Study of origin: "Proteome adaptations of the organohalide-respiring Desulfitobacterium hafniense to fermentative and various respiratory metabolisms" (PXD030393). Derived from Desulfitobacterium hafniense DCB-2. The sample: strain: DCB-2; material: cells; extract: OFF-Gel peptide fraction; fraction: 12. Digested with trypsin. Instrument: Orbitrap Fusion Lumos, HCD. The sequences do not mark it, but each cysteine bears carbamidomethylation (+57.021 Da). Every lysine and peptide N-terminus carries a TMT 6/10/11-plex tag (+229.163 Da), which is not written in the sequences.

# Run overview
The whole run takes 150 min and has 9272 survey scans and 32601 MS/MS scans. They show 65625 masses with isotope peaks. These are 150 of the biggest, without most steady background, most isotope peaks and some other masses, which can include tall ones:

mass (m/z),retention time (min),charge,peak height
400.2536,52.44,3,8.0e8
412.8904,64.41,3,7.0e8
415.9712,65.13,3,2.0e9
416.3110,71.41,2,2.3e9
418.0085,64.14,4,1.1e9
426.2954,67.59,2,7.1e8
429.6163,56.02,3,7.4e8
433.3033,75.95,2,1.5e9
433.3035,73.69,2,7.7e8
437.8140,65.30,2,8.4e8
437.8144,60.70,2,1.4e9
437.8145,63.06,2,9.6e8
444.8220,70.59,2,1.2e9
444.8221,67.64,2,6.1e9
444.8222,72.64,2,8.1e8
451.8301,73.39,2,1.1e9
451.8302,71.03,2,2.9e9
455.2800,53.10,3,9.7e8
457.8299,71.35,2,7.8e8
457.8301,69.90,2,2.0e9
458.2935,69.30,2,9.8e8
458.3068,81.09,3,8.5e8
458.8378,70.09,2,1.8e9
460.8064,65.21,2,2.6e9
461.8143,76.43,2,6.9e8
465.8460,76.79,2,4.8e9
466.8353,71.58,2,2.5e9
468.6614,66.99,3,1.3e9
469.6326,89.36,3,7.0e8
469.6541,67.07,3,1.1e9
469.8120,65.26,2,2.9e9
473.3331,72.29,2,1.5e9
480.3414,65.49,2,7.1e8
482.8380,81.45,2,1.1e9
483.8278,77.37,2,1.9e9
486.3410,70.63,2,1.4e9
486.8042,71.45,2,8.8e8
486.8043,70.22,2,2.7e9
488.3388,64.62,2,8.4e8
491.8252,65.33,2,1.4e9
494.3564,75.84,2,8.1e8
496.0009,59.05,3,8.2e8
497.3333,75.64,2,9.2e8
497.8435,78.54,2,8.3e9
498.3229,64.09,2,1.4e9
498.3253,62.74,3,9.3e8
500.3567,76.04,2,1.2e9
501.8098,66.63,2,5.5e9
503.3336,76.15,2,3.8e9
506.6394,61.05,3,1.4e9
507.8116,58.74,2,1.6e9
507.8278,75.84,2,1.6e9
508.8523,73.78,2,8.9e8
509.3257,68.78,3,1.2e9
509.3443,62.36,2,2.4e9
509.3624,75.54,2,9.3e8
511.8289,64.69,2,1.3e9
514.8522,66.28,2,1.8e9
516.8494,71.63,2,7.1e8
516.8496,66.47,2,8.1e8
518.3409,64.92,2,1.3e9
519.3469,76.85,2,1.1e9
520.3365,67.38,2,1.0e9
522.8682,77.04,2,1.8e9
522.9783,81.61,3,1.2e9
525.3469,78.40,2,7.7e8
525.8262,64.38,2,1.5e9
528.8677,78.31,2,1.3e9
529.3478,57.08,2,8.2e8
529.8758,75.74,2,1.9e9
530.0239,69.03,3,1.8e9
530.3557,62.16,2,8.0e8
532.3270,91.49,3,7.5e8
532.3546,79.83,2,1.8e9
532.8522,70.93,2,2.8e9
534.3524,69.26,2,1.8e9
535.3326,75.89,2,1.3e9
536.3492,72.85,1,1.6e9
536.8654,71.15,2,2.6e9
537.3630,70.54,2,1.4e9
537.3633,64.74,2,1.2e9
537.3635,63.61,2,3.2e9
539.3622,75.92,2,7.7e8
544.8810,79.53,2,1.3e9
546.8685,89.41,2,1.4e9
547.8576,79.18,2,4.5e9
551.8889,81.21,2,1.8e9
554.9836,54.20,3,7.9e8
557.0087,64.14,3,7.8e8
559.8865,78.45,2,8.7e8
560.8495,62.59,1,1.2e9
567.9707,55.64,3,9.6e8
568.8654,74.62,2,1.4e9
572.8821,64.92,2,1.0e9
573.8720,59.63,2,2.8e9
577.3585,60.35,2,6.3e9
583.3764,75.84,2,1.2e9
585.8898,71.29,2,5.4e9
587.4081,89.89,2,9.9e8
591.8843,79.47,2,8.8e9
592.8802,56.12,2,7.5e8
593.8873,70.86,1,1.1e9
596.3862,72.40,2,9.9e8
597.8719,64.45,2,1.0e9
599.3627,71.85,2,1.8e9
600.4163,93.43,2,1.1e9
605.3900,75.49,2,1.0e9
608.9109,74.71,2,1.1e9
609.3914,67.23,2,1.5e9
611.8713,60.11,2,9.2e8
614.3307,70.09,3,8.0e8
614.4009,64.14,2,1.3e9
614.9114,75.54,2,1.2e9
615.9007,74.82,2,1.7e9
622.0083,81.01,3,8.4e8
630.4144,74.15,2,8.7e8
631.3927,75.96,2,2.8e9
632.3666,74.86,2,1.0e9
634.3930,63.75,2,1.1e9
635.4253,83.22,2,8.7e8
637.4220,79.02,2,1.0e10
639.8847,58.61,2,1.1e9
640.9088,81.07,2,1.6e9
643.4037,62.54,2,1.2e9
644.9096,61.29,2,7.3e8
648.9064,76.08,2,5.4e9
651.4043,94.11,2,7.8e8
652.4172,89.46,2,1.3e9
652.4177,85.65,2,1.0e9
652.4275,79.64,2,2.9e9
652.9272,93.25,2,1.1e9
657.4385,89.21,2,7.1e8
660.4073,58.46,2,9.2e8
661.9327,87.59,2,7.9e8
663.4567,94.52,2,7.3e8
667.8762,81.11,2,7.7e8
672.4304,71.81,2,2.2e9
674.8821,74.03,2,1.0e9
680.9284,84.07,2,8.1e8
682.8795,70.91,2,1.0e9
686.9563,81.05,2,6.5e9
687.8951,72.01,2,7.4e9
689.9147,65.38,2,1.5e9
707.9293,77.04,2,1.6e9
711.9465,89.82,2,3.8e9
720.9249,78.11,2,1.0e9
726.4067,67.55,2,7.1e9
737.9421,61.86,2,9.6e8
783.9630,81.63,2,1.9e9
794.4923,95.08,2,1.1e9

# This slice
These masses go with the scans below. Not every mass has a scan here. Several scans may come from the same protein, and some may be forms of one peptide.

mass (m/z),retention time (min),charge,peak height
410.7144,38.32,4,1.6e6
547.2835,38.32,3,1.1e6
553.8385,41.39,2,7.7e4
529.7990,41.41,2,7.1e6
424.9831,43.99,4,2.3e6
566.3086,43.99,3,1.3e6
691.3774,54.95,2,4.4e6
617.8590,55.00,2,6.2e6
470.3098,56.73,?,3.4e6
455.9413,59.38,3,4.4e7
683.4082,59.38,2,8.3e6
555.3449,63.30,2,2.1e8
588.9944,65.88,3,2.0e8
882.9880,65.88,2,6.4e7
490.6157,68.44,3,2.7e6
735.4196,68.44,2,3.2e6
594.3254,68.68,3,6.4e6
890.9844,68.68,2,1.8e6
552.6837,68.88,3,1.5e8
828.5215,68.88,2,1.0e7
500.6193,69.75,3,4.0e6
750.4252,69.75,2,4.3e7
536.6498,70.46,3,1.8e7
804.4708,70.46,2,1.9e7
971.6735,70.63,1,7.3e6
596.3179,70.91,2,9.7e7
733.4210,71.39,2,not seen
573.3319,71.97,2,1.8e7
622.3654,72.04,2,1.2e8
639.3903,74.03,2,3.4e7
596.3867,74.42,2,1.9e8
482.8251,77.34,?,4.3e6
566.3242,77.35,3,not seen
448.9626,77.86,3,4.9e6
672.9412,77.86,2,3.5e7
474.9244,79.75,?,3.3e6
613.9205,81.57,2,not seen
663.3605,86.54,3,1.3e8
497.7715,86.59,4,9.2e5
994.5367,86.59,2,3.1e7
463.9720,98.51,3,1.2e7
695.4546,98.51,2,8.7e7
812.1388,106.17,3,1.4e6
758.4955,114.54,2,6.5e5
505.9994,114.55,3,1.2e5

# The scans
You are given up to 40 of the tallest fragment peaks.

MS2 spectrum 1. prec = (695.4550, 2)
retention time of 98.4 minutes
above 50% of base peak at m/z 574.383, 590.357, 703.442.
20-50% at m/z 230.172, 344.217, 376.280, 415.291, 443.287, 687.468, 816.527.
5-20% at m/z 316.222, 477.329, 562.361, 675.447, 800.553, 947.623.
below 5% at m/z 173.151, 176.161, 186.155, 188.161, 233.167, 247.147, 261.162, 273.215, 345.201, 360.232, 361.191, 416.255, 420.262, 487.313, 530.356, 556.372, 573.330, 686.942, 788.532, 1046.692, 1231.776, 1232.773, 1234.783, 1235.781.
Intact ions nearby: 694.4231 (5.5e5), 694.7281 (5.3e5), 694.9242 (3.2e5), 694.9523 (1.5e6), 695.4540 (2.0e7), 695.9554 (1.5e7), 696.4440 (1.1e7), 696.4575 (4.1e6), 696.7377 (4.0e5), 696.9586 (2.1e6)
Fragment annotation: 376.280 (y1 +K) | 477.329 (y2 +T) | 574.383 (y3 +P) | 687.468 (y4 +I) | 800.553 (y5 +I) | 947.623 (y6 +F) | 1046.692 (y7 +V) | 344.217 (b1 +N) | 443.287 (b2 +V) | 590.357 (b3 +F) | 703.442 (b4 +I) | 816.527 (b5 +I) | 556.372 (y3-H2O) | 573.330 (b3-NH3) | 316.222 (a1) | 415.291 (a2) | 562.361 (a3) | 675.447 (a4) | 788.532 (a5) | 686.942 (p-NH3²⁺) | 233.167 (internal FI-CO) | 247.147 (internal VF) | 261.162 (internal FI) | 360.232 (internal VFI) | 230.172 (tag ion)
Top hit: NVFIIPTK 99%

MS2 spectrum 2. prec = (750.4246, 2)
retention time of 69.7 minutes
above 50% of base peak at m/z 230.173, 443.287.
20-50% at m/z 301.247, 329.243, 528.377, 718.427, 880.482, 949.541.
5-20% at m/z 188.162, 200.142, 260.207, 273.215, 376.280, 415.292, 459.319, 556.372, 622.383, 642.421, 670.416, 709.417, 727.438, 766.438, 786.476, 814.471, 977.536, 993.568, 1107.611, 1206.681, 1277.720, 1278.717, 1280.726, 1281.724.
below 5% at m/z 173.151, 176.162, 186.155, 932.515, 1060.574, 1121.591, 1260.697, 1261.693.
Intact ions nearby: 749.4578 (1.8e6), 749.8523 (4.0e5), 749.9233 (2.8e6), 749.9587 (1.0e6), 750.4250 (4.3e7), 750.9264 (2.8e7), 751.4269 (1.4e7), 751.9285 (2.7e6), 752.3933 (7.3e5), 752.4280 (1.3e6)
Fragment annotation: 376.280 (y1 +K) | 329.243 (b1 +V) | 443.287 (b2 +N) | 556.372 (b3 +I) | 670.416 (b4 +N) | 727.438 (b5 +G) | 814.471 (b6 +S) | 977.536 (b7 +Y) | 459.319 (y2-CH4SO) | 622.383 (y3-CH4SO) | 709.417 (y4-CH4SO) | 766.438 (y5-CH4SO) | 880.482 (y6-CH4SO) | 993.568 (y7-CH4SO) | 1107.611 (y8-CH4SO) | 1060.574 (b8-CH4SO) | 301.247 (a1) | 415.292 (a2) | 528.377 (a3) | 642.421 (a4) | 786.476 (a6) | 949.541 (a7) | 718.427 (p-CH4SO²⁺) | 230.173 (tag ion)
Top hit: VNINGSYM[Oxidation]K 99%

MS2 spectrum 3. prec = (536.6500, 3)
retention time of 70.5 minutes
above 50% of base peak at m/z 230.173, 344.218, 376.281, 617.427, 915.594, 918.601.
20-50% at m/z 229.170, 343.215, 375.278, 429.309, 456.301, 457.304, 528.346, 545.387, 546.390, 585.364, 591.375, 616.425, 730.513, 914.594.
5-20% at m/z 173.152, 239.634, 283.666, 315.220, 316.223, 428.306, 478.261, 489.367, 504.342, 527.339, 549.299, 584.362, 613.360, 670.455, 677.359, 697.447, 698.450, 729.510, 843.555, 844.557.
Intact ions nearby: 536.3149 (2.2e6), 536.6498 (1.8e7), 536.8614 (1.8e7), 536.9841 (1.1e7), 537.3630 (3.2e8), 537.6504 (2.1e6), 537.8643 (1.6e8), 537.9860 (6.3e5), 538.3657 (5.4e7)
Fragment annotation: 376.281 (y1 +K) | 504.342 (y2 +Q) | 591.375 (y3 +S) | 478.261 (b2 +TM[Oxidation]) | 549.299 (b3 +A) | 677.359 (b4 +Q) | 344.218 (y4-NH3²⁺) | 613.360 (b4-CH4SO) | 230.173 (tag ion)
Top hit: TM[Oxidation]AQLNLSQK 99%

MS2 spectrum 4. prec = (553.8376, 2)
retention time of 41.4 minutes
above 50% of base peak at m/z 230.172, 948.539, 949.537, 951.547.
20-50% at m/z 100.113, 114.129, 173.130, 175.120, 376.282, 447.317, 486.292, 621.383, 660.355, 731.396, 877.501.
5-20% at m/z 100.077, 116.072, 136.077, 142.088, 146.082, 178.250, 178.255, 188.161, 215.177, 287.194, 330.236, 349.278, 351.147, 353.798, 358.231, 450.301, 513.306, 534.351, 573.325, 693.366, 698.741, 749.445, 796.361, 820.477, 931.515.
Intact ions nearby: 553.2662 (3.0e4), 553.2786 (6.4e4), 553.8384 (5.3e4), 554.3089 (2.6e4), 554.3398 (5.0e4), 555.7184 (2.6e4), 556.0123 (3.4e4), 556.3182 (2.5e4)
Fragment annotation: 376.282 (y1 +K) | 447.317 (y2 +A) | 534.351 (y3 +S) | 621.383 (y4 +S) | 749.445 (y5 +Q) | 820.477 (y6 +A) | 287.194 (b1 +G) | 358.231 (b2 +A) | 486.292 (b3 +Q) | 573.325 (b4 +S) | 660.355 (b5 +S) | 731.396 (b6 +A) | 330.236 (a2) | 230.172 (tag ion)
Top hit: GAQSSAK 99%

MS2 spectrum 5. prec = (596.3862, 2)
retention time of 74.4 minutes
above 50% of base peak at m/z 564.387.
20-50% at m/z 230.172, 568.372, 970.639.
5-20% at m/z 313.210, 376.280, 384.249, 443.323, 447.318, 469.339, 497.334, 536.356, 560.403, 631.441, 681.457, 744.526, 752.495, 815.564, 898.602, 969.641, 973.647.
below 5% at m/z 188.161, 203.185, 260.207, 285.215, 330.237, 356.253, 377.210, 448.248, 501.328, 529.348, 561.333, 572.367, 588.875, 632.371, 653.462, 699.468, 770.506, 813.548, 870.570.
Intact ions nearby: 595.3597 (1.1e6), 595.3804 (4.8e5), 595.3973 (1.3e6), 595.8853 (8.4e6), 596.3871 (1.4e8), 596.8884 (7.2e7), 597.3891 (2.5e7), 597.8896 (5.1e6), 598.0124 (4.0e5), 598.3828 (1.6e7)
Fragment annotation: 376.280 (y1 +K) | 447.318 (y2 +A) | 560.403 (y3 +L) | 631.441 (y4 +A) | 744.526 (y5 +I) | 815.564 (y6 +A) | 377.210 (b1 +M[Oxidation]) | 448.248 (b2 +A) | 561.333 (b3 +I) | 632.371 (b4 +A) | 384.249 (b2-CH4SO) | 497.334 (b3-CH4SO) | 568.372 (b4-CH4SO) | 681.457 (b5-CH4SO) | 752.495 (b6-CH4SO) | 564.387 (p-CH4SO²⁺) | 230.172 (tag ion)
Top hit: M[Oxidation]AIALAK 99%

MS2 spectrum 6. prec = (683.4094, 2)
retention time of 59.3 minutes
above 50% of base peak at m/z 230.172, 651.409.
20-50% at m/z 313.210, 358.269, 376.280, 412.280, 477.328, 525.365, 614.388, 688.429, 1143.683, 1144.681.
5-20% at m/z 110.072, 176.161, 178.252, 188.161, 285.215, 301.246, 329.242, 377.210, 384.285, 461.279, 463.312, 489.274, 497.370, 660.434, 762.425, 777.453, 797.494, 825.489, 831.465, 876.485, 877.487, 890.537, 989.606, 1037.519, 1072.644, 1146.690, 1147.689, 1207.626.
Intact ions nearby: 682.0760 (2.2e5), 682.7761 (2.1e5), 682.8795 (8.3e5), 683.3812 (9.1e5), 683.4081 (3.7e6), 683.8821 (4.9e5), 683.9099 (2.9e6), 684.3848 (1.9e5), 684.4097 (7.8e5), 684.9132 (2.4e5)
Fragment annotation: 376.280 (y1 +K) | 477.328 (y2 +T) | 614.388 (y3 +H) | 777.453 (y4 +Y) | 890.537 (y5 +L) | 989.606 (y6 +V) | 377.210 (b1 +M[Oxidation]) | 358.269 (y1-H2O) | 412.280 (b2-CH4SO) | 525.365 (b3-CH4SO) | 688.429 (b4-CH4SO) | 825.489 (b5-CH4SO) | 651.409 (p-CH4SO²⁺) | 110.072 (H immonium) | 230.172 (tag ion)
Top hit: M[Oxidation]VLYHTK 99%

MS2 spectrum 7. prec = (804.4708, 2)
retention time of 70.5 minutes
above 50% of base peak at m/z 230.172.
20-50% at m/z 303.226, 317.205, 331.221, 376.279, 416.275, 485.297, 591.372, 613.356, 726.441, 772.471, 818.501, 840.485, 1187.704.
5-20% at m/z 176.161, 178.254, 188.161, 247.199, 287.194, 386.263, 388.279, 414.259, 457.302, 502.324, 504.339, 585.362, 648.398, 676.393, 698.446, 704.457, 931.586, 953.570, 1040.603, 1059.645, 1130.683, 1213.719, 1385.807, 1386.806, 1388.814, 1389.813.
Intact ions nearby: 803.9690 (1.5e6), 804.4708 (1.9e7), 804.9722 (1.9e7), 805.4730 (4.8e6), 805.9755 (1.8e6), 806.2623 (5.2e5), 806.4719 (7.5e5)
The same neutral mass as scan 3, in a different charge state and at about the same time. The peaks in common include scan 3's y1, y2 and y3.
Fragment annotation: 376.279 (y1 +K) | 504.339 (y2 +Q) | 591.372 (y3 +S) | 704.457 (y4 +L) | 818.501 (y5 +N) | 931.586 (y6 +L) | 1059.645 (y7 +Q) | 1130.683 (y8 +A) | 331.221 (b1 +T) | 1213.719 (y9-CH4SO) | 414.259 (b2-CH4SO) | 485.297 (b3-CH4SO) | 613.356 (b4-CH4SO) | 726.441 (b5-CH4SO) | 840.485 (b6-CH4SO) | 953.570 (b7-CH4SO) | 1040.603 (b8-CH4SO) | 303.226 (a1) | 772.471 (p-CH4SO²⁺) | 230.172 (tag ion)
Top hit: TM[Oxidation]AQLNLSQK 99%

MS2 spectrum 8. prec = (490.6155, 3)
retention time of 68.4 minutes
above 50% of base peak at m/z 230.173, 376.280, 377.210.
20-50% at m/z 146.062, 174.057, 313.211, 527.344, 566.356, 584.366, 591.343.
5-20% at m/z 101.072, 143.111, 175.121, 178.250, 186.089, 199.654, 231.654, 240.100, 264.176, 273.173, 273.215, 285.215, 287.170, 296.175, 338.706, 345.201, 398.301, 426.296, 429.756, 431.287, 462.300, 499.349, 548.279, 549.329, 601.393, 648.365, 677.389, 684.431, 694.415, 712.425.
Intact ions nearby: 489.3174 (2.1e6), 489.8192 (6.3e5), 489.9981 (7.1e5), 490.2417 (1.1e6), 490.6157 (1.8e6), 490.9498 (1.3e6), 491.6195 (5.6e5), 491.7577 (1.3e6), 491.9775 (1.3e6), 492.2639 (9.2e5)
Fragment annotation: 376.280 (y1 +K) | 566.356 (y2 +W[Trp->Kynurenin]) | 694.415 (y3 +Q) | 377.210 (b1 +M[Oxidation]) | 591.343 (b3 +IT) | 648.365 (b4 +G) | 549.329 (y2-NH3) | 677.389 (y3-NH3) | 426.296 (b2-CH4SO) | 527.344 (b3-CH4SO) | 584.366 (b4-CH4SO) | 712.425 (b5-CH4SO) | 462.300 (a2) | 101.072 (Q immonium) | 230.173 (tag ion)
Top hit: M[Oxidation]ITGQQW[Trp->Kynurenin]K 90%

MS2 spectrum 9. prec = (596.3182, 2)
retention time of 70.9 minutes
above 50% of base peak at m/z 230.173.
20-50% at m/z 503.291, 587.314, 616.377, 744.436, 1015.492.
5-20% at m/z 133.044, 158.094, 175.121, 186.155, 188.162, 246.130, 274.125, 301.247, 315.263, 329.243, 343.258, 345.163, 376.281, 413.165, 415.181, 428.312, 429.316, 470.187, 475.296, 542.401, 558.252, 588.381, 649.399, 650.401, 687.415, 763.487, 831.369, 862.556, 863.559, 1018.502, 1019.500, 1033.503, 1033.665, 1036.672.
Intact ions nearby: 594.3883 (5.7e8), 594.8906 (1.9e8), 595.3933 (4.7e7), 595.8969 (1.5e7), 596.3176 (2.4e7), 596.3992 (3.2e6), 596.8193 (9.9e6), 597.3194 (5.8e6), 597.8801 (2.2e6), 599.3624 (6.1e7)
Fragment annotation: 175.121 (y1 +R) | 343.258 (b1 +I) | 503.291 (b2 +C) | 616.377 (b3 +L) | 687.415 (b4 +A) | 744.436 (b5 +G) | 158.094 (y1-NH3) | 315.263 (a1) | 475.296 (a2) | 588.381 (a3) | 587.314 (p-H2O²⁺) | 345.163 (internal CLA) | 133.044 (C(cam) immonium) | 230.173 (tag ion)
Top hit: ICLAGP[Oxidation]CR 90%

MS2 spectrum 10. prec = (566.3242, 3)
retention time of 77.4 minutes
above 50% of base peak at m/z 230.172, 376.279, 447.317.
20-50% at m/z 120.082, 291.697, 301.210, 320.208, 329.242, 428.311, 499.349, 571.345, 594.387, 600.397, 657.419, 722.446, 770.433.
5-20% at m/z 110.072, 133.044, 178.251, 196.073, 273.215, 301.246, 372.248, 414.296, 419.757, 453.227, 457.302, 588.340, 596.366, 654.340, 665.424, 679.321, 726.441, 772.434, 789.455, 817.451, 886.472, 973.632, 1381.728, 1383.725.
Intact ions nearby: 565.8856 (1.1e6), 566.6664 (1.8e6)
Fragment annotation: 376.279 (y1 +K) | 447.317 (y2 +A) | 594.387 (y3 +F) | 665.424 (y4 +A) | 722.446 (y5 +G) | 329.242 (b1 +V) | 428.311 (b2 +V) | 499.349 (b3 +A) | 600.397 (b4 +T) | 657.419 (b5 +G) | 817.451 (b6 +C) | 886.472 (b7-H2O) | 301.246 (a1) | 789.455 (a6) | 120.082 (F immonium) | 133.044 (C(cam) immonium) | 230.172 (tag ion)
Top hit: VVATGCSAGAFAK 99%

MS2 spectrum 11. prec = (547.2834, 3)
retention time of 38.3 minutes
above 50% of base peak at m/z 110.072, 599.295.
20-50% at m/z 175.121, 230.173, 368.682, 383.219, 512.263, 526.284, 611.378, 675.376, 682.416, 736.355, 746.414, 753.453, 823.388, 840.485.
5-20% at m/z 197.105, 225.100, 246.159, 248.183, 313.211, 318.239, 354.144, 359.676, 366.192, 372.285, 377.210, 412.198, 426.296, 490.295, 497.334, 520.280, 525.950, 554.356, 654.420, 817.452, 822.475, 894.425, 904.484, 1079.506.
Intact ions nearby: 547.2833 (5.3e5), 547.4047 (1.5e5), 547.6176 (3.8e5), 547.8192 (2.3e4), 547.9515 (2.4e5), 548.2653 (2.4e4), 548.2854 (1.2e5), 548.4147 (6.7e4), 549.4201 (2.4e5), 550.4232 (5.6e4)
Fragment annotation: 175.121 (y1 +R) | 246.159 (y2 +A) | 383.219 (y3 +H) | 512.263 (y4 +E) | 599.295 (y5 +S) | 736.355 (y6 +H) | 368.682 (y6²⁺) | 823.388 (y7 +S) | 412.198 (y7²⁺) | 894.425 (y8 +A) | 1079.506 (y11 +GGA) | 377.210 (b1 +M[Oxidation]) | 490.295 (b2 +I) | 675.376 (b5 +AGG) | 746.414 (b6 +A) | 817.452 (b7 +A) | 904.484 (b8 +S) | 366.192 (y3-NH3) | 359.676 (y6-H2O²⁺) | 426.296 (b2-CH4SO) | 497.334 (b3-CH4SO) | 554.356 (b4-CH4SO) | 611.378 (b5-CH4SO) | 682.416 (b6-CH4SO) | 753.453 (b7-CH4SO) | 840.485 (b8-CH4SO) | 525.950 (p-CH4SO³⁺) | 197.105 (internal SH-CO) | 225.100 (internal SH) | 354.144 (internal HSE) | 110.072 (H immonium) | 230.173 (tag ion)
Top hit: M[Oxidation]IAGGAASHSEHAR 99%

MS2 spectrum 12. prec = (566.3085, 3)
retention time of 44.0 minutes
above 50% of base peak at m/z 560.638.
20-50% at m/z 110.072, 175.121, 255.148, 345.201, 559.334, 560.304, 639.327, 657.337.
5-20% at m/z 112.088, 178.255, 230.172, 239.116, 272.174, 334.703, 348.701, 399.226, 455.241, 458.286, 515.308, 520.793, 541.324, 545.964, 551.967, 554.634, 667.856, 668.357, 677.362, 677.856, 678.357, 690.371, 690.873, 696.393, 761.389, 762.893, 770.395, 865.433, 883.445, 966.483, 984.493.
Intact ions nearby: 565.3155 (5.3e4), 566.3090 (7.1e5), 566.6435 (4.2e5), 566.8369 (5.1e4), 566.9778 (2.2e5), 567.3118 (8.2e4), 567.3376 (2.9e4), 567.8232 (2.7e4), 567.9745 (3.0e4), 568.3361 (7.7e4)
Fragment annotation: 175.121 (y1 +R) | 272.174 (y2 +P) | 657.337 (y6) | 345.201 (b1 +D) | 458.286 (b2 +L) | 559.334 (b3 +T) | 696.393 (b4 +H) | 348.701 (b4²⁺) | 399.226 (b5²⁺ +T) | 520.793 (b7²⁺ +SR) | 677.856 (b10²⁺ +P[Oxidation]SN) | 255.148 (y2-NH3) | 639.327 (y6-H2O) | 883.445 (y8-NH3) | 984.493 (y9-NH3) | 667.856 (y12-H2O²⁺) | 541.324 (b3-H2O) | 560.304 (p-H2O³⁺) | 560.638 (p-NH3³⁺) | 239.116 (internal TH) | 110.072 (H immonium) | 112.088 (R-NH3 immonium) | 230.172 (tag ion) | 678.357 (b10²⁺ 13C)
Top hit: DLTHTSRP[Oxidation]SNAPR 70%

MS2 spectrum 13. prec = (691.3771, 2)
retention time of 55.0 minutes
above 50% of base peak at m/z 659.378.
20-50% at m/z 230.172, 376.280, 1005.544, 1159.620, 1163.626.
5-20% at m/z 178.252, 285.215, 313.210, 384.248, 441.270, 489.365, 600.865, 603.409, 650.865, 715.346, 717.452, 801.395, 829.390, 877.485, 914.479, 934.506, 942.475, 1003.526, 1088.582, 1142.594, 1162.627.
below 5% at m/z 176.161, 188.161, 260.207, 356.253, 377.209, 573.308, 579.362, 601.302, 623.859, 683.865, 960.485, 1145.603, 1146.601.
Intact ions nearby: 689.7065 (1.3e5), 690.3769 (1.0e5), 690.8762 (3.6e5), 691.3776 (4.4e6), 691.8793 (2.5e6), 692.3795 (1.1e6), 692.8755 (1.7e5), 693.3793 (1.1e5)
Fragment annotation: 376.280 (y1 +K) | 489.365 (y2 +L) | 603.409 (y3 +N) | 717.452 (y4 +N) | 877.485 (y5 +C) | 934.506 (y6 +G) | 1005.544 (y7 +A) | 377.209 (b1 +M[Oxidation]) | 384.248 (b2-CH4SO) | 441.270 (b3-CH4SO) | 601.302 (b4-CH4SO) | 715.346 (b5-CH4SO) | 829.390 (b6-CH4SO) | 942.475 (b7-CH4SO) | 659.378 (p-CH4SO²⁺) | 230.172 (tag ion)
Top hit: M[Oxidation]AGCNNLK 99%

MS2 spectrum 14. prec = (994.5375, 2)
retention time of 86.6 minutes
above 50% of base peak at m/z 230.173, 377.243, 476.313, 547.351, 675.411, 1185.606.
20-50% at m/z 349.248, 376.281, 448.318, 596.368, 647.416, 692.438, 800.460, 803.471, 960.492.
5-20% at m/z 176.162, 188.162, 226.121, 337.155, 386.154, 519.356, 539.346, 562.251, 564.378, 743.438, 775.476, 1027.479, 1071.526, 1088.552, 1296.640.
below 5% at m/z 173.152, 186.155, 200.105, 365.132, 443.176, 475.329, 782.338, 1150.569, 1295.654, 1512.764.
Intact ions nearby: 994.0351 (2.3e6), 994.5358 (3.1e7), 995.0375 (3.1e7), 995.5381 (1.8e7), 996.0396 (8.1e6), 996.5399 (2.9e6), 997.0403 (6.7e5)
Fragment annotation: 376.281 (y1 +K) | 539.346 (y2 +Y) | 596.368 (y3 +G) | 743.438 (y4 +F) | 800.460 (y5 +G) | 960.492 (y6 +C) | 1088.552 (y7 +Q) | 1185.606 (y8 +P) | 1512.764 (y11 +AQQ) | 377.243 (b1 +F) | 476.313 (b2 +V) | 547.351 (b3 +A) | 675.411 (b4 +Q) | 803.471 (b5 +Q) | 1071.526 (y7-NH3) | 1296.640 (y9-NH3) | 349.248 (a1) | 448.318 (a2) | 519.356 (a3) | 647.416 (a4) | 775.476 (a5) | 200.105 (internal AQ) | 226.121 (internal QP) | 365.132 (internal CGF) | 386.154 (internal PQC) | 443.176 (internal PQCG) | 230.173 (tag ion)
Top hit: FVAQQPQCGFGYK 99%

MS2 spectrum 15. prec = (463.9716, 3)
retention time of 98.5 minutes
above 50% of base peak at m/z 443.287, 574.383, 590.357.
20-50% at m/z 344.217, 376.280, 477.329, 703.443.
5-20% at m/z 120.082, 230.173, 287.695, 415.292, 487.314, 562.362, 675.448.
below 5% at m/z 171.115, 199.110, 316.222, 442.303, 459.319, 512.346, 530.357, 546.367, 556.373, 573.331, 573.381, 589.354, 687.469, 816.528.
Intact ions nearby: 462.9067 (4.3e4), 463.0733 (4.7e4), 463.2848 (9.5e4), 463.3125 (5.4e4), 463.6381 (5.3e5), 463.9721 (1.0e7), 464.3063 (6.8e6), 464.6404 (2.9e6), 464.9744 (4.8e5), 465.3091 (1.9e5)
Same neutral mass as scan 1, in a different charge state and at about the same time. The peaks in common include that scan's b2, b3, b4, b5, y1, y2, y3 and y4.
Fragment annotation: 376.280 (y1 +K) | 477.329 (y2 +T) | 574.383 (y3 +P) | 287.695 (y3²⁺) | 687.469 (y4 +I) | 344.217 (b1 +N) | 443.287 (b2 +V) | 590.357 (b3 +F) | 703.443 (b4 +I) | 816.528 (b5 +I) | 459.319 (y2-H2O) | 556.373 (y3-H2O) | 573.331 (b3-NH3) | 316.222 (a1) | 415.292 (a2) | 562.362 (a3) | 675.448 (a4) | 171.115 (internal PT-CO) | 199.110 (internal PT) | 120.082 (F immonium) | 230.173 (tag ion)
Top hit: NVFIIPTK 99%

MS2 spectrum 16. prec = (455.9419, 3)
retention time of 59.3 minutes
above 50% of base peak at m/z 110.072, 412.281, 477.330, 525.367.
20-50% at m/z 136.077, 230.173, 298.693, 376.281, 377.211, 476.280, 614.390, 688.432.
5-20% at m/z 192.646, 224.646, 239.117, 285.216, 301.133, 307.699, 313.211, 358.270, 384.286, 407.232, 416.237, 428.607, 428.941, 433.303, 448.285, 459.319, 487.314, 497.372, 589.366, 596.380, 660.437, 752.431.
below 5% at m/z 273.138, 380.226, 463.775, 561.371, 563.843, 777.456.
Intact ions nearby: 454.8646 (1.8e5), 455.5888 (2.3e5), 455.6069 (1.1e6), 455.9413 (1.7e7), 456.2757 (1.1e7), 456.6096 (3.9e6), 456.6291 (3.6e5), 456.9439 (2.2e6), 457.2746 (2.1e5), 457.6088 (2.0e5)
Same neutral mass as scan 6, at another charge and at about the same time. The peaks in common include scan 6's b1, y1, y2, y3 and y4.
Fragment annotation: 376.281 (y1 +K) | 477.330 (y2 +T) | 614.390 (y3 +H) | 307.699 (y3²⁺) | 777.456 (y4 +Y) | 377.211 (b1 +M[Oxidation]) | 476.280 (b2 +V) | 589.366 (b3 +L) | 752.431 (b4 +Y) | 358.270 (y1-H2O) | 459.319 (y2-H2O) | 596.380 (y3-H2O) | 298.693 (y3-H2O²⁺) | 380.226 (y4-H2O²⁺) | 412.281 (b2-CH4SO) | 525.367 (b3-CH4SO) | 688.432 (b4-CH4SO) | 448.285 (a2) | 561.371 (a3) | 239.117 (internal HT) | 273.138 (internal YH-CO) | 301.133 (internal YH) | 110.072 (H immonium) | 136.077 (Y immonium) | 230.173 (tag ion)
Top hit: M[Oxidation]VLYHTK 99%

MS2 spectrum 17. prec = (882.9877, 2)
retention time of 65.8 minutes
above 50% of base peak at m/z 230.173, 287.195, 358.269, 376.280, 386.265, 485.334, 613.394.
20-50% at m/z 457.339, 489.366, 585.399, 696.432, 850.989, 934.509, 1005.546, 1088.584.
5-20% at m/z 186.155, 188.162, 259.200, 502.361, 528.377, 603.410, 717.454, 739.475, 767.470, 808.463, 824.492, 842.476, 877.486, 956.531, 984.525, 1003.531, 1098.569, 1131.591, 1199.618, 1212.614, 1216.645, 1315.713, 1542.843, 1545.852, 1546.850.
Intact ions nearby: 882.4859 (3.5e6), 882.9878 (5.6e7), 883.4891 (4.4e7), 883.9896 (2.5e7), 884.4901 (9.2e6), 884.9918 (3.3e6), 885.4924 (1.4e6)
Relative to scan 13, the neutral mass is about 383.22 Da heavier. Shared peaks include scan 13's y1, y2, y3, y4, y5, y6 and y7.
Fragment annotation: 376.280 (y1 +K) | 489.366 (y2 +L) | 603.410 (y3 +N) | 717.454 (y4 +N) | 877.486 (y5 +C) | 934.509 (y6 +G) | 1005.546 (y7 +A) | 287.195 (b1 +G) | 386.265 (b2 +V) | 485.334 (b3 +V) | 613.394 (b4 +Q) | 585.399 (y3-H2O) | 1088.584 (y8-CH4SO) | 1216.645 (y9-CH4SO) | 1315.713 (y10-CH4SO) | 696.432 (b5-CH4SO) | 767.470 (b6-CH4SO) | 824.492 (b7-CH4SO) | 984.525 (b8-CH4SO) | 1098.569 (b9-CH4SO) | 1212.614 (b10-CH4SO) | 259.200 (a1) | 358.269 (a2) | 457.339 (a3) | 850.989 (p-CH4SO²⁺) | 230.173 (tag ion)
Top hit: GVVQM[Oxidation]AGCNNLK 99%

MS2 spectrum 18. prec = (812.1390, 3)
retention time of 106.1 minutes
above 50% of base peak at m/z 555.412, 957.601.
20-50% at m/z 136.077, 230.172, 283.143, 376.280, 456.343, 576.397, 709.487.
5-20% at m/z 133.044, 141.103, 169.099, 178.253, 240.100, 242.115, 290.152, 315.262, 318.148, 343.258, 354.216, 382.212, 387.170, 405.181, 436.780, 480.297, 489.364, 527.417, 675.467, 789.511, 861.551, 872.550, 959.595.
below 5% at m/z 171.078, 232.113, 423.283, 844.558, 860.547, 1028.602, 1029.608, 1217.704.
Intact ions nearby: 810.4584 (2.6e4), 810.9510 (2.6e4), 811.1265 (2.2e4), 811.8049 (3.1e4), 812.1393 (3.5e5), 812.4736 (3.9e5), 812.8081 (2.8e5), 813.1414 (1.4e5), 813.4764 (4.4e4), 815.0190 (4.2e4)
Fragment annotation: 376.280 (y1 +K) | 489.364 (y2 +L) | 576.397 (y3 +S) | 675.467 (y4 +V) | 789.511 (y5 +N) | 860.547 (y6 +A) | 957.601 (y7 +P) | 343.258 (b1 +L) | 456.343 (b2 +L) | 555.412 (b3 +V) | 709.487 (b5 +PG) | 872.550 (b6 +Y) | 1028.602 (b8-H2O) | 315.262 (a1) | 527.417 (a3) | 844.558 (a6) | 1217.704 (p²⁺) | 141.103 (internal PA-CO) | 169.099 (internal PA) | 283.143 (internal PAN) | 318.148 (internal PGY) | 382.212 (internal VPAN) | 405.181 (internal PGYS) | 133.044 (C(cam) immonium) | 136.077 (Y immonium) | 230.172 (tag ion) | 1029.608 (b8-H2O 13C)
Top hit: LLVPGYSSTACVPANVSLK 99%

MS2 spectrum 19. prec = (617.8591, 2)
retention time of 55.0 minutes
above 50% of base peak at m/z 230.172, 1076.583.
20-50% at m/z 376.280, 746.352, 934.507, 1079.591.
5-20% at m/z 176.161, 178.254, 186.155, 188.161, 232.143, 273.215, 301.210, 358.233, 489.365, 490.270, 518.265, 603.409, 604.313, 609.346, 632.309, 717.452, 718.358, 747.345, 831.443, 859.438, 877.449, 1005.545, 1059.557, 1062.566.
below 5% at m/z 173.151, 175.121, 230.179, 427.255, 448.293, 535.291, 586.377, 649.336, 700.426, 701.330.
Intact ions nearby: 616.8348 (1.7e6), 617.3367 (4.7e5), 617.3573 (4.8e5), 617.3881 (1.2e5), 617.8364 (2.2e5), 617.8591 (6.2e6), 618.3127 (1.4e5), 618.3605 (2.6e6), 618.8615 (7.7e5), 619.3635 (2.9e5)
Relative to scan 13, this peptide measures about 147.04 Da lighter. Shared peaks include that scan's y1, y2, y3, y4 and y6.
Fragment annotation: 376.280 (y1 +K) | 489.365 (y2 +L) | 603.409 (y3 +N) | 717.452 (y4 +N) | 934.507 (y6 +GC) | 301.210 (b1 +A) | 358.233 (b2 +G) | 518.265 (b3 +C) | 632.309 (b4 +N) | 746.352 (b5 +N) | 859.438 (b6 +L) | 586.377 (y3-NH3) | 700.426 (y4-NH3) | 273.215 (a1) | 490.270 (a3) | 604.313 (a4) | 718.358 (a5) | 831.443 (a6) | 609.346 (p-NH3²⁺) | 230.172 (tag ion)
Top hit: AGCNNLK 99%

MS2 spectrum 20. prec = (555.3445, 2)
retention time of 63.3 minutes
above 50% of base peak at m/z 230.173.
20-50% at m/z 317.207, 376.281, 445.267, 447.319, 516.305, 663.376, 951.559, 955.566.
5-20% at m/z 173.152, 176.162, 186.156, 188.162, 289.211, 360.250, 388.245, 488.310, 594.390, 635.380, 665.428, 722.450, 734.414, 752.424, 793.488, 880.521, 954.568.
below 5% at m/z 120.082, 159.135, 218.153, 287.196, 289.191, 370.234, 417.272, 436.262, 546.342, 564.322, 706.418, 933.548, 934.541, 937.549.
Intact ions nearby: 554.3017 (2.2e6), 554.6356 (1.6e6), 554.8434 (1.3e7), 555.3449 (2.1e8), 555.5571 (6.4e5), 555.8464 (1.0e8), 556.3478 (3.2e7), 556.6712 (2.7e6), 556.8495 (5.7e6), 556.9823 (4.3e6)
Compared with scan 10, this peptide measures about 587.28 Da lighter. Shared peaks include that scan's y1, y2, y3, y4 and y5.
Fragment annotation: 376.281 (y1 +K) | 447.319 (y2 +A) | 594.390 (y3 +F) | 665.428 (y4 +A) | 722.450 (y5 +G) | 793.488 (y6 +A) | 317.207 (b1 +S) | 388.245 (b2 +A) | 445.267 (b3 +G) | 516.305 (b4 +A) | 663.376 (b5 +F) | 734.414 (b6 +A) | 370.234 (b2-H2O) | 289.211 (a1) | 360.250 (a2) | 417.272 (a3) | 488.310 (a4) | 635.380 (a5) | 706.418 (a6) | 546.342 (p-H2O²⁺) | 120.082 (F immonium) | 230.173 (tag ion)
Top hit: SAGAFAK 99%

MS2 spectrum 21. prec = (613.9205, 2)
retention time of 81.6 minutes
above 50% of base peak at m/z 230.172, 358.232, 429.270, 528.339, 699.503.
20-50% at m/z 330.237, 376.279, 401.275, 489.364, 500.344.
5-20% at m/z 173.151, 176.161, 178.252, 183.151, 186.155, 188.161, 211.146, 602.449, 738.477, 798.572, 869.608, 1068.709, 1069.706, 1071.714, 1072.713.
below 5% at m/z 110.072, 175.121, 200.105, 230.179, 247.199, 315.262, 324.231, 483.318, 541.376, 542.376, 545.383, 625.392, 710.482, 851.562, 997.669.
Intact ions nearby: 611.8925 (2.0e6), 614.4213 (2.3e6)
Fragment annotation: 376.279 (y1 +K) | 489.364 (y2 +L) | 602.449 (y3 +I) | 699.503 (y4 +P) | 798.572 (y5 +V) | 869.608 (y6 +A) | 358.232 (b1 +Q) | 429.270 (b2 +A) | 528.339 (b3 +V) | 625.392 (b4 +P) | 738.477 (b5 +I) | 851.562 (b6 +L) | 330.237 (a1) | 401.275 (a2) | 500.344 (a3) | 710.482 (a5) | 183.151 (internal PI-CO) | 211.146 (internal PI) | 324.231 (internal PIL) | 230.172 (tag ion)
Top hit: QAVPILK 99%

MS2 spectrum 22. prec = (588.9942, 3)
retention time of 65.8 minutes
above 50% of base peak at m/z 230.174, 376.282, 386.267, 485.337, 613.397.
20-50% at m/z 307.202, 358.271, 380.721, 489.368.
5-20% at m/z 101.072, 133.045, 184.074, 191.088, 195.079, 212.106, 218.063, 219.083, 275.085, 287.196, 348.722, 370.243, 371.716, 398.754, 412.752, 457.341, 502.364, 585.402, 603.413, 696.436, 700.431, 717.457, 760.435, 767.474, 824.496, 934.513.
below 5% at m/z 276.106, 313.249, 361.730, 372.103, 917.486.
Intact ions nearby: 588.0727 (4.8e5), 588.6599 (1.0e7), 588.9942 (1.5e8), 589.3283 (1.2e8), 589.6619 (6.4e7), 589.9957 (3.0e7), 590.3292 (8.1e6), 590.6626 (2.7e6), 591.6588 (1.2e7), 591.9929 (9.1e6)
Same neutral mass as scan 17, at another charge and at about the same time. The peaks in common include scan 17's b2, b3, b4, y1, y2, y3, y4 and y6.
Fragment annotation: 376.282 (y1 +K) | 489.368 (y2 +L) | 603.413 (y3 +N) | 717.457 (y4 +N) | 934.513 (y6 +GC) | 287.196 (b1 +G) | 386.267 (b2 +V) | 485.337 (b3 +V) | 613.397 (b4 +Q) | 760.435 (b5 +M[Oxidation]) | 585.402 (y3-H2O) | 700.431 (y4-NH3) | 917.486 (y6-NH3) | 696.436 (b5-CH4SO) | 767.474 (b6-CH4SO) | 824.496 (b7-CH4SO) | 358.271 (a2) | 457.341 (a3) | 191.088 (internal M[Oxidation]A-CO) | 218.063 (internal GC) | 219.083 (internal M[Oxidation]A) | 275.085 (internal CN) | 276.106 (internal QM[Oxidation]) | 101.072 (Q immonium) | 133.045 (C(cam) immonium) | 230.174 (tag ion)
Top hit: GVVQM[Oxidation]AGCNNLK 99%

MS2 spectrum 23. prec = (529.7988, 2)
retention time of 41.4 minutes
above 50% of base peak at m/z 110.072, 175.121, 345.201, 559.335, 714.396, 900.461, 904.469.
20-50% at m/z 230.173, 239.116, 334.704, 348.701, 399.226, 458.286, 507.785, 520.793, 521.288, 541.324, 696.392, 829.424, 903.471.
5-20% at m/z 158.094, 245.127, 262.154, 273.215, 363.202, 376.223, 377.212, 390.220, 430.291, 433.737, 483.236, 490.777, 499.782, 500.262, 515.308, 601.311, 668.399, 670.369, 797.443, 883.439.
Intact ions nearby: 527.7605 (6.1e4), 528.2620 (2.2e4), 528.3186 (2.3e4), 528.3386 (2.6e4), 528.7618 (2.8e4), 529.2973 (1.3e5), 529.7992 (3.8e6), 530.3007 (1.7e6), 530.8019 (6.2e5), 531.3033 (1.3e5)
Fragment annotation: 175.121 (y1 +R) | 262.154 (y2 +S) | 363.202 (y3 +T) | 500.262 (y4 +H) | 601.311 (y5 +T) | 714.396 (y6 +L) | 345.201 (b1 +D) | 458.286 (b2 +L) | 559.335 (b3 +T) | 696.392 (b4 +H) | 348.701 (b4²⁺) | 797.443 (b5 +T) | 399.226 (b5²⁺) | 158.094 (y1-NH3) | 245.127 (y2-NH3) | 483.236 (y4-NH3) | 541.324 (b3-H2O) | 390.220 (b5-H2O²⁺) | 433.737 (b6-H2O²⁺) | 430.291 (a2) | 668.399 (a4) | 520.793 (p-H2O²⁺) | 521.288 (p-NH3²⁺) | 239.116 (internal TH) | 110.072 (H immonium) | 230.173 (tag ion)
Top hit: DLTHTSR 99%

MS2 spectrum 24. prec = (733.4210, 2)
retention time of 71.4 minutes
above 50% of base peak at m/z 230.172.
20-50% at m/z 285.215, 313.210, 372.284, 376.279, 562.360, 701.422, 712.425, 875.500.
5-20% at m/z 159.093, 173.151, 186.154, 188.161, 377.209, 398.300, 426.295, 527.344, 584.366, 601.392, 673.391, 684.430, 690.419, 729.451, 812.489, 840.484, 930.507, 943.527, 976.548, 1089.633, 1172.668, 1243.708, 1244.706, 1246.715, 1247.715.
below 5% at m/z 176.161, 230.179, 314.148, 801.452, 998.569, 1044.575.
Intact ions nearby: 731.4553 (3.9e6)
Against scan 8, this peptide measures about 4.00 Da lighter. Recurring here: scan 8's b1 and y1. Shifted by that mass: scan 8's y2 to 562.360, y3 to 690.419.
Fragment annotation: 376.279 (y1 +K) | 562.360 (y2 +W) | 690.419 (y3 +Q) | 875.500 (y5 +GQ) | 976.548 (y6 +T) | 1089.633 (y7 +I) | 377.209 (b1 +M[Oxidation]) | 673.391 (y3-NH3) | 801.452 (y4-NH3) | 426.295 (b2-CH4SO) | 527.344 (b3-CH4SO) | 584.366 (b4-CH4SO) | 712.425 (b5-CH4SO) | 840.484 (b6-CH4SO) | 701.422 (p-CH4SO²⁺) | 314.148 (internal GQQ) | 159.093 (W immonium) | 230.172 (tag ion)
Top hit: M[Oxidation]ITGQQWK 99%

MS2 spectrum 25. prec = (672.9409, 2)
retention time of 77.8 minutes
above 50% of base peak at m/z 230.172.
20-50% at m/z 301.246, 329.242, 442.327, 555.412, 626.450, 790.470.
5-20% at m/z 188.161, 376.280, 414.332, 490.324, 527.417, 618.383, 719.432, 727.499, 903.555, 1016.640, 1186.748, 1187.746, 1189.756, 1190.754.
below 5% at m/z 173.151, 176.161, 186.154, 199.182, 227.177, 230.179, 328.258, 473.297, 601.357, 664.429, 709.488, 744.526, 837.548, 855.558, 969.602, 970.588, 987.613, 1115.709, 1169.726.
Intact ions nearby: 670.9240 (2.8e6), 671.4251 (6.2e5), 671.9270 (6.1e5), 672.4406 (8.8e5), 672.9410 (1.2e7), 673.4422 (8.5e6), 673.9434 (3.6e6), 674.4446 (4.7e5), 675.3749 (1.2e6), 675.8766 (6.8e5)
Fragment annotation: 376.280 (y1 +K) | 490.324 (y2 +N) | 618.383 (y3 +Q) | 719.432 (y4 +T) | 790.470 (y5 +A) | 903.555 (y6 +L) | 1016.640 (y7 +L) | 329.242 (b1 +V) | 442.327 (b2 +L) | 555.412 (b3 +L) | 626.450 (b4 +A) | 727.499 (b5 +T) | 855.558 (b6 +Q) | 969.602 (b7 +N) | 473.297 (y2-NH3) | 601.357 (y3-NH3) | 709.488 (b5-H2O) | 837.548 (b6-H2O) | 301.246 (a1) | 414.332 (a2) | 527.417 (a3) | 664.429 (p-NH3²⁺) | 199.182 (internal LL-CO) | 227.177 (internal LL) | 230.172 (tag ion)
Top hit: VLLATQNK 99%

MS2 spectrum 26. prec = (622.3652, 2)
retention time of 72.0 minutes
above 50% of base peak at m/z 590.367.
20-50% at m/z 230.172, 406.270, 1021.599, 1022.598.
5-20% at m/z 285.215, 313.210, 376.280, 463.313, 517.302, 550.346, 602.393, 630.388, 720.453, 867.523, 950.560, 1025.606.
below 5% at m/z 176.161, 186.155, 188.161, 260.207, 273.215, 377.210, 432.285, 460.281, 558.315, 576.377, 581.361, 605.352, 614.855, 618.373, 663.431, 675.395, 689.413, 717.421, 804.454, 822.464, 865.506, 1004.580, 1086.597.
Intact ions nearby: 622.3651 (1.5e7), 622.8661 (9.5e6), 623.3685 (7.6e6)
Fragment annotation: 376.280 (y1 +K) | 463.313 (y2 +S) | 550.346 (y3 +S) | 663.431 (y4 +I) | 720.453 (y5 +G) | 867.523 (y6 +F) | 377.210 (b1 +M[Oxidation]) | 460.281 (b2-CH4SO) | 517.302 (b3-CH4SO) | 630.388 (b4-CH4SO) | 717.421 (b5-CH4SO) | 804.454 (b6-CH4SO) | 590.367 (p-CH4SO²⁺) | 230.172 (tag ion)
Top hit: M[Oxidation]FGISSK 99%

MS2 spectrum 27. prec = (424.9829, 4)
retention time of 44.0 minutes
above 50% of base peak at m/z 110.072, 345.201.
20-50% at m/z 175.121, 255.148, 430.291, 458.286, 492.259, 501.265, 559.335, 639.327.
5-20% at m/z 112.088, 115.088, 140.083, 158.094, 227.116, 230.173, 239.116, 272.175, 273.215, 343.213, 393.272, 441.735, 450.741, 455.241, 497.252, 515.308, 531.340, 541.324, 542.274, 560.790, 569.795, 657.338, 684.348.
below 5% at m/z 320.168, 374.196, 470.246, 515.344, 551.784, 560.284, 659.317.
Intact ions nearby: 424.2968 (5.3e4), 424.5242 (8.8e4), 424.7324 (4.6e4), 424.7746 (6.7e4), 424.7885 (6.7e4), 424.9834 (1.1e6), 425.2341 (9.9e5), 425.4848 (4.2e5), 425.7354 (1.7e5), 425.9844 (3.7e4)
Fragment annotation: 175.121 (y1 +R) | 272.175 (y2 +P) | 343.213 (y3 +A) | 657.338 (y6 +P[Oxidation]SN) | 450.741 (y8²⁺ +SR) | 501.265 (y9²⁺ +T) | 569.795 (y10²⁺ +H) | 345.201 (b1 +D) | 458.286 (b2 +L) | 559.335 (b3 +T) | 158.094 (y1-NH3) | 255.148 (y2-NH3) | 639.327 (y6-H2O) | 320.168 (y6-H2O²⁺) | 441.735 (y8-H2O²⁺) | 492.259 (y9-H2O²⁺) | 560.790 (y10-H2O²⁺) | 541.324 (b3-H2O) | 430.291 (a2) | 531.340 (a3) | 239.116 (internal TH) | 110.072 (H immonium) | 112.088 (R-NH3 immonium) | 230.173 (tag ion)
Top hit: DLTHTSRP[Oxidation]SNAPR 50%

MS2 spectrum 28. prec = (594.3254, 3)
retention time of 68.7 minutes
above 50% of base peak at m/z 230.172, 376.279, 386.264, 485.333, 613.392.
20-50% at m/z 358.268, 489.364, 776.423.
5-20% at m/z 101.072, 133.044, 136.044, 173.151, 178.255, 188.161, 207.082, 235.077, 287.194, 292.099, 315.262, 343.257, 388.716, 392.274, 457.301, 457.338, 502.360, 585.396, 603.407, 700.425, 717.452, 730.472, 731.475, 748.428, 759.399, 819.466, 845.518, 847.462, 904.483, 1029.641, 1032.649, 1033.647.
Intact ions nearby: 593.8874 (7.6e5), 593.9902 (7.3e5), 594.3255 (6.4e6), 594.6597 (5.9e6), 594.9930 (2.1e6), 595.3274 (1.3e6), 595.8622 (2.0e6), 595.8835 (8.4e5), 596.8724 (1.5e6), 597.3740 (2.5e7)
Compared with scan 17, the neutral mass is about 15.99 Da heavier. The peaks in common include that scan's b1, b2, b3, b4, y1, y2, y3 and y4.
Fragment annotation: 376.279 (y1 +K) | 489.364 (y2 +L) | 603.407 (y3 +N) | 717.452 (y4 +N) | 287.194 (b1 +G) | 386.264 (b2 +V) | 485.333 (b3 +V) | 613.392 (b4 +Q) | 776.423 (b5 +M[Dioxidation]) | 847.462 (b6 +A) | 904.483 (b7 +G) | 585.396 (y3-H2O) | 700.425 (y4-NH3) | 759.399 (b5-NH3) | 358.268 (a2) | 457.338 (a3) | 748.428 (a5) | 819.466 (a6) | 207.082 (internal M[Dioxidation]A-CO) | 235.077 (internal M[Dioxidation]A) | 292.099 (internal QM[Dioxidation]) | 101.072 (Q immonium) | 133.044 (C(cam) immonium) | 230.172 (tag ion)
Top hit: GVVQM[Dioxidation]AGCNNLK 90%

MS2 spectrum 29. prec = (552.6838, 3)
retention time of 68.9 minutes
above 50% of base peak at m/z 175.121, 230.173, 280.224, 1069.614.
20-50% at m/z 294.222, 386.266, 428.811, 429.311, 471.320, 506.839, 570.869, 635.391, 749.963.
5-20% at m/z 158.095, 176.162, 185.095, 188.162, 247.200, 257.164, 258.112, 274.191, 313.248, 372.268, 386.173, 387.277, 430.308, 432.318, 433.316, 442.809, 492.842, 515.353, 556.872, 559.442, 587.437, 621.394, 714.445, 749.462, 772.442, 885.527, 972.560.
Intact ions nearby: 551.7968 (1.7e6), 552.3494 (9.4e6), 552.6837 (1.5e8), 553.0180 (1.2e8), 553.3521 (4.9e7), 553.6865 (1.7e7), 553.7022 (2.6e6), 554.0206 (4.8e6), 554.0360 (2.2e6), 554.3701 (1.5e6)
Fragment annotation: 175.121 (y1 +R) | 274.191 (y2 +V) | 387.277 (y3 +I) | 772.442 (y7) | 885.527 (y8 +I) | 972.560 (y9 +S) | 1069.614 (y10 +P) | 587.437 (b1 +K) | 294.222 (b1²⁺) | 386.266 (b3²⁺ +PS) | 442.809 (b4²⁺ +I) | 471.320 (b5²⁺ +G) | 506.839 (b6²⁺ +A) | 570.869 (b7²⁺ +Q) | 635.391 (b8²⁺ +E) | 158.095 (y1-NH3) | 257.164 (y2-NH3) | 559.442 (a1) | 185.095 (internal PS) | 258.112 (internal QE) | 386.173 (internal GAQE) | 230.173 (tag ion)
Top hit: KPSIGAQEIVR 99%

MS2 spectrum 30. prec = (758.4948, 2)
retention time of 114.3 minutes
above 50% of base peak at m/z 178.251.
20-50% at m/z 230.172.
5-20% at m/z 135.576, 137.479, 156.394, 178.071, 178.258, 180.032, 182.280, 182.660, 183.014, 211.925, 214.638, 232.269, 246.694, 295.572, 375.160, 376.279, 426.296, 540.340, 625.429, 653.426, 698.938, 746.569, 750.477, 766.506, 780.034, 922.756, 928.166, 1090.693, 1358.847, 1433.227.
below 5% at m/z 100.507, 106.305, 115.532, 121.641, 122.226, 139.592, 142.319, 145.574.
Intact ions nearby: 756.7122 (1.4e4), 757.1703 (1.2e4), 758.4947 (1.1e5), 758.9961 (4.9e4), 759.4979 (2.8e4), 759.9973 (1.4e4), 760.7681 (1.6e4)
Fragment annotation: 376.279 (y1 +K) | 750.477 (y5) | 1090.693 (y8 +NII) | 426.296 (b2 +PV) | 540.340 (b3 +N) | 653.426 (b4 +I) | 766.506 (b5 +I) | 625.429 (a4) | 230.172 (tag ion)
Top hit: PVNIIFGGLK 99%

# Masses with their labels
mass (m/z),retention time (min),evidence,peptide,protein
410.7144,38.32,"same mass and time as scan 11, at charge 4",M[Oxidation]IAGGAASHSEHAR,Carbon monoxide dehydrogenase (B8FXA3)
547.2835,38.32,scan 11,M[Oxidation]IAGGAASHSEHAR,Carbon monoxide dehydrogenase (B8FXA3)
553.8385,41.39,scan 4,GAQSSAK,Dak phosphatase (B8FS65)
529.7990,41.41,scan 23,DLTHTSR,Carbon monoxide dehydrogenase (B8FXA3)
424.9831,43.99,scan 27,DLTHTSRP[Oxidation]SNAPR (only a guess),"Carbon monoxide dehydrogenase (B8FXA3), if the peptide is right"
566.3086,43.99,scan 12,DLTHTSRP[Oxidation]SNAPR (uncertain),"Carbon monoxide dehydrogenase (B8FXA3), if the peptide is right"
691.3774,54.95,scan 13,M[Oxidation]AGCNNLK,Carbon monoxide dehydrogenase (B8FXA3)
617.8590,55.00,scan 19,AGCNNLK,Carbon monoxide dehydrogenase (B8FXA3)
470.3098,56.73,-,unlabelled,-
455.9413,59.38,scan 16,M[Oxidation]VLYHTK,Phosphate transport regulator (B8FVG2)
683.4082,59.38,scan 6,M[Oxidation]VLYHTK,Phosphate transport regulator (B8FVG2)
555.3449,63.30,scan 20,SAGAFAK,Carbon monoxide dehydrogenase (B8FXA3)
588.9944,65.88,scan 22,GVVQM[Oxidation]AGCNNLK,Carbon monoxide dehydrogenase (B8FXA3)
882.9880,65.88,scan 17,GVVQM[Oxidation]AGCNNLK,Carbon monoxide dehydrogenase (B8FXA3)
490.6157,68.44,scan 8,M[Oxidation]ITGQQW[Trp->Kynurenin]K,Dak phosphatase (B8FS65)
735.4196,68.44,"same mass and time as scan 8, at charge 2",M[Oxidation]ITGQQW[Trp->Kynurenin]K,Dak phosphatase (B8FS65)
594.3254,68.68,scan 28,GVVQM[Dioxidation]AGCNNLK,Carbon monoxide dehydrogenase (B8FXA3)
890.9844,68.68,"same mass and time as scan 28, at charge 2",GVVQM[Dioxidation]AGCNNLK,Carbon monoxide dehydrogenase (B8FXA3)
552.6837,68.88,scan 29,KPSIGAQEIVR,Phosphate transport regulator (B8FVG2)
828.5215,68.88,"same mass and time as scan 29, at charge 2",KPSIGAQEIVR,Phosphate transport regulator (B8FVG2)
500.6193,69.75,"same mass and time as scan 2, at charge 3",VNINGSYM[Oxidation]K,IMP dehydrogenase (B8G1I1)
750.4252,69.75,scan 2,VNINGSYM[Oxidation]K,IMP dehydrogenase (B8G1I1)
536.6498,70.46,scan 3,TM[Oxidation]AQLNLSQK,dITP/XTP pyrophosphatase (B8FVJ1)
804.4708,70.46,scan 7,TM[Oxidation]AQLNLSQK,dITP/XTP pyrophosphatase (B8FVJ1)
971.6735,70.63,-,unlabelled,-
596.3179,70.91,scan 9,ICLAGP[Oxidation]CR,Carbon monoxide dehydrogenase (B8FXA3)
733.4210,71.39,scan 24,M[Oxidation]ITGQQWK,Dak phosphatase (B8FS65)
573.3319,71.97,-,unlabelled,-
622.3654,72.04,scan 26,M[Oxidation]FGISSK,Phosphate transport regulator (B8FVG2)
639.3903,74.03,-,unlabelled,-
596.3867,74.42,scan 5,M[Oxidation]AIALAK,IMP dehydrogenase (B8G1I1)
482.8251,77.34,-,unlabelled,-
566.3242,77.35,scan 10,VVATGCSAGAFAK,Carbon monoxide dehydrogenase (B8FXA3)
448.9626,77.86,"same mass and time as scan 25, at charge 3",VLLATQNK,dITP/XTP pyrophosphatase (B8FVJ1)
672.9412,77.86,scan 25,VLLATQNK,dITP/XTP pyrophosphatase (B8FVJ1)
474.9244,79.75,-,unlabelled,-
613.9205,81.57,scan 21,QAVPILK,dITP/XTP pyrophosphatase (B8FVJ1)
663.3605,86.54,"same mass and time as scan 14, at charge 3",FVAQQPQCGFGYK,Carbon monoxide dehydrogenase (B8FXA3)
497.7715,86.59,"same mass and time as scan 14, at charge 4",FVAQQPQCGFGYK,Carbon monoxide dehydrogenase (B8FXA3)
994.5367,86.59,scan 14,FVAQQPQCGFGYK,Carbon monoxide dehydrogenase (B8FXA3)
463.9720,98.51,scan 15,NVFIIPTK,Dak phosphatase (B8FS65)
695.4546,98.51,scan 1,NVFIIPTK,Dak phosphatase (B8FS65)
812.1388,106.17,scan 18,LLVPGYSSTACVPANVSLK,IMP dehydrogenase (B8G1I1)
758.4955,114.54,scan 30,PVNIIFGGLK,Carbon monoxide dehydrogenase (B8FXA3)
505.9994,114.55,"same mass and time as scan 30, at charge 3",PVNIIFGGLK,Carbon monoxide dehydrogenase (B8FXA3)

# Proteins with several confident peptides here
- Scans 1, 4, 8, 15 and 24: 3 peptides of Dak phosphatase (Dhaf_3837, B8FS65). These scans cover residues 8-15, 146-152 and 417-424 of its 560 residues.
- Scans 2, 5 and 18: 3 peptides of IMP dehydrogenase (Dhaf_3214, B8G1I1). These scans cover residues 16-34, 67-73 and 395-403 of its 503 residues.
- Scans 3, 7, 21 and 25: 3 peptides of dITP/XTP pyrophosphatase (Dhaf_4388, B8FVJ1). These scans cover residues 9-16, 172-181 and 193-199 of its 208 residues.
- Scans 6, 16, 26 and 29: 3 peptides of Phosphate transport regulator (Dhaf_4359, B8FVG2). These scans cover residues 1-7 and 98-115 of its 208 residues.
- Scans 9, 10, 11, 13, 14, 17, 19, 20, 22, 23, 28 and 30: 10 peptides of Carbon monoxide dehydrogenase (Dhaf_2798, B8FXA3). These scans cover residues 6-12, 52-64, 70-77, 105-118, 226-235, 460-471 and 492-504 of its 672 residues. Scans 12 and 27 may belong here too.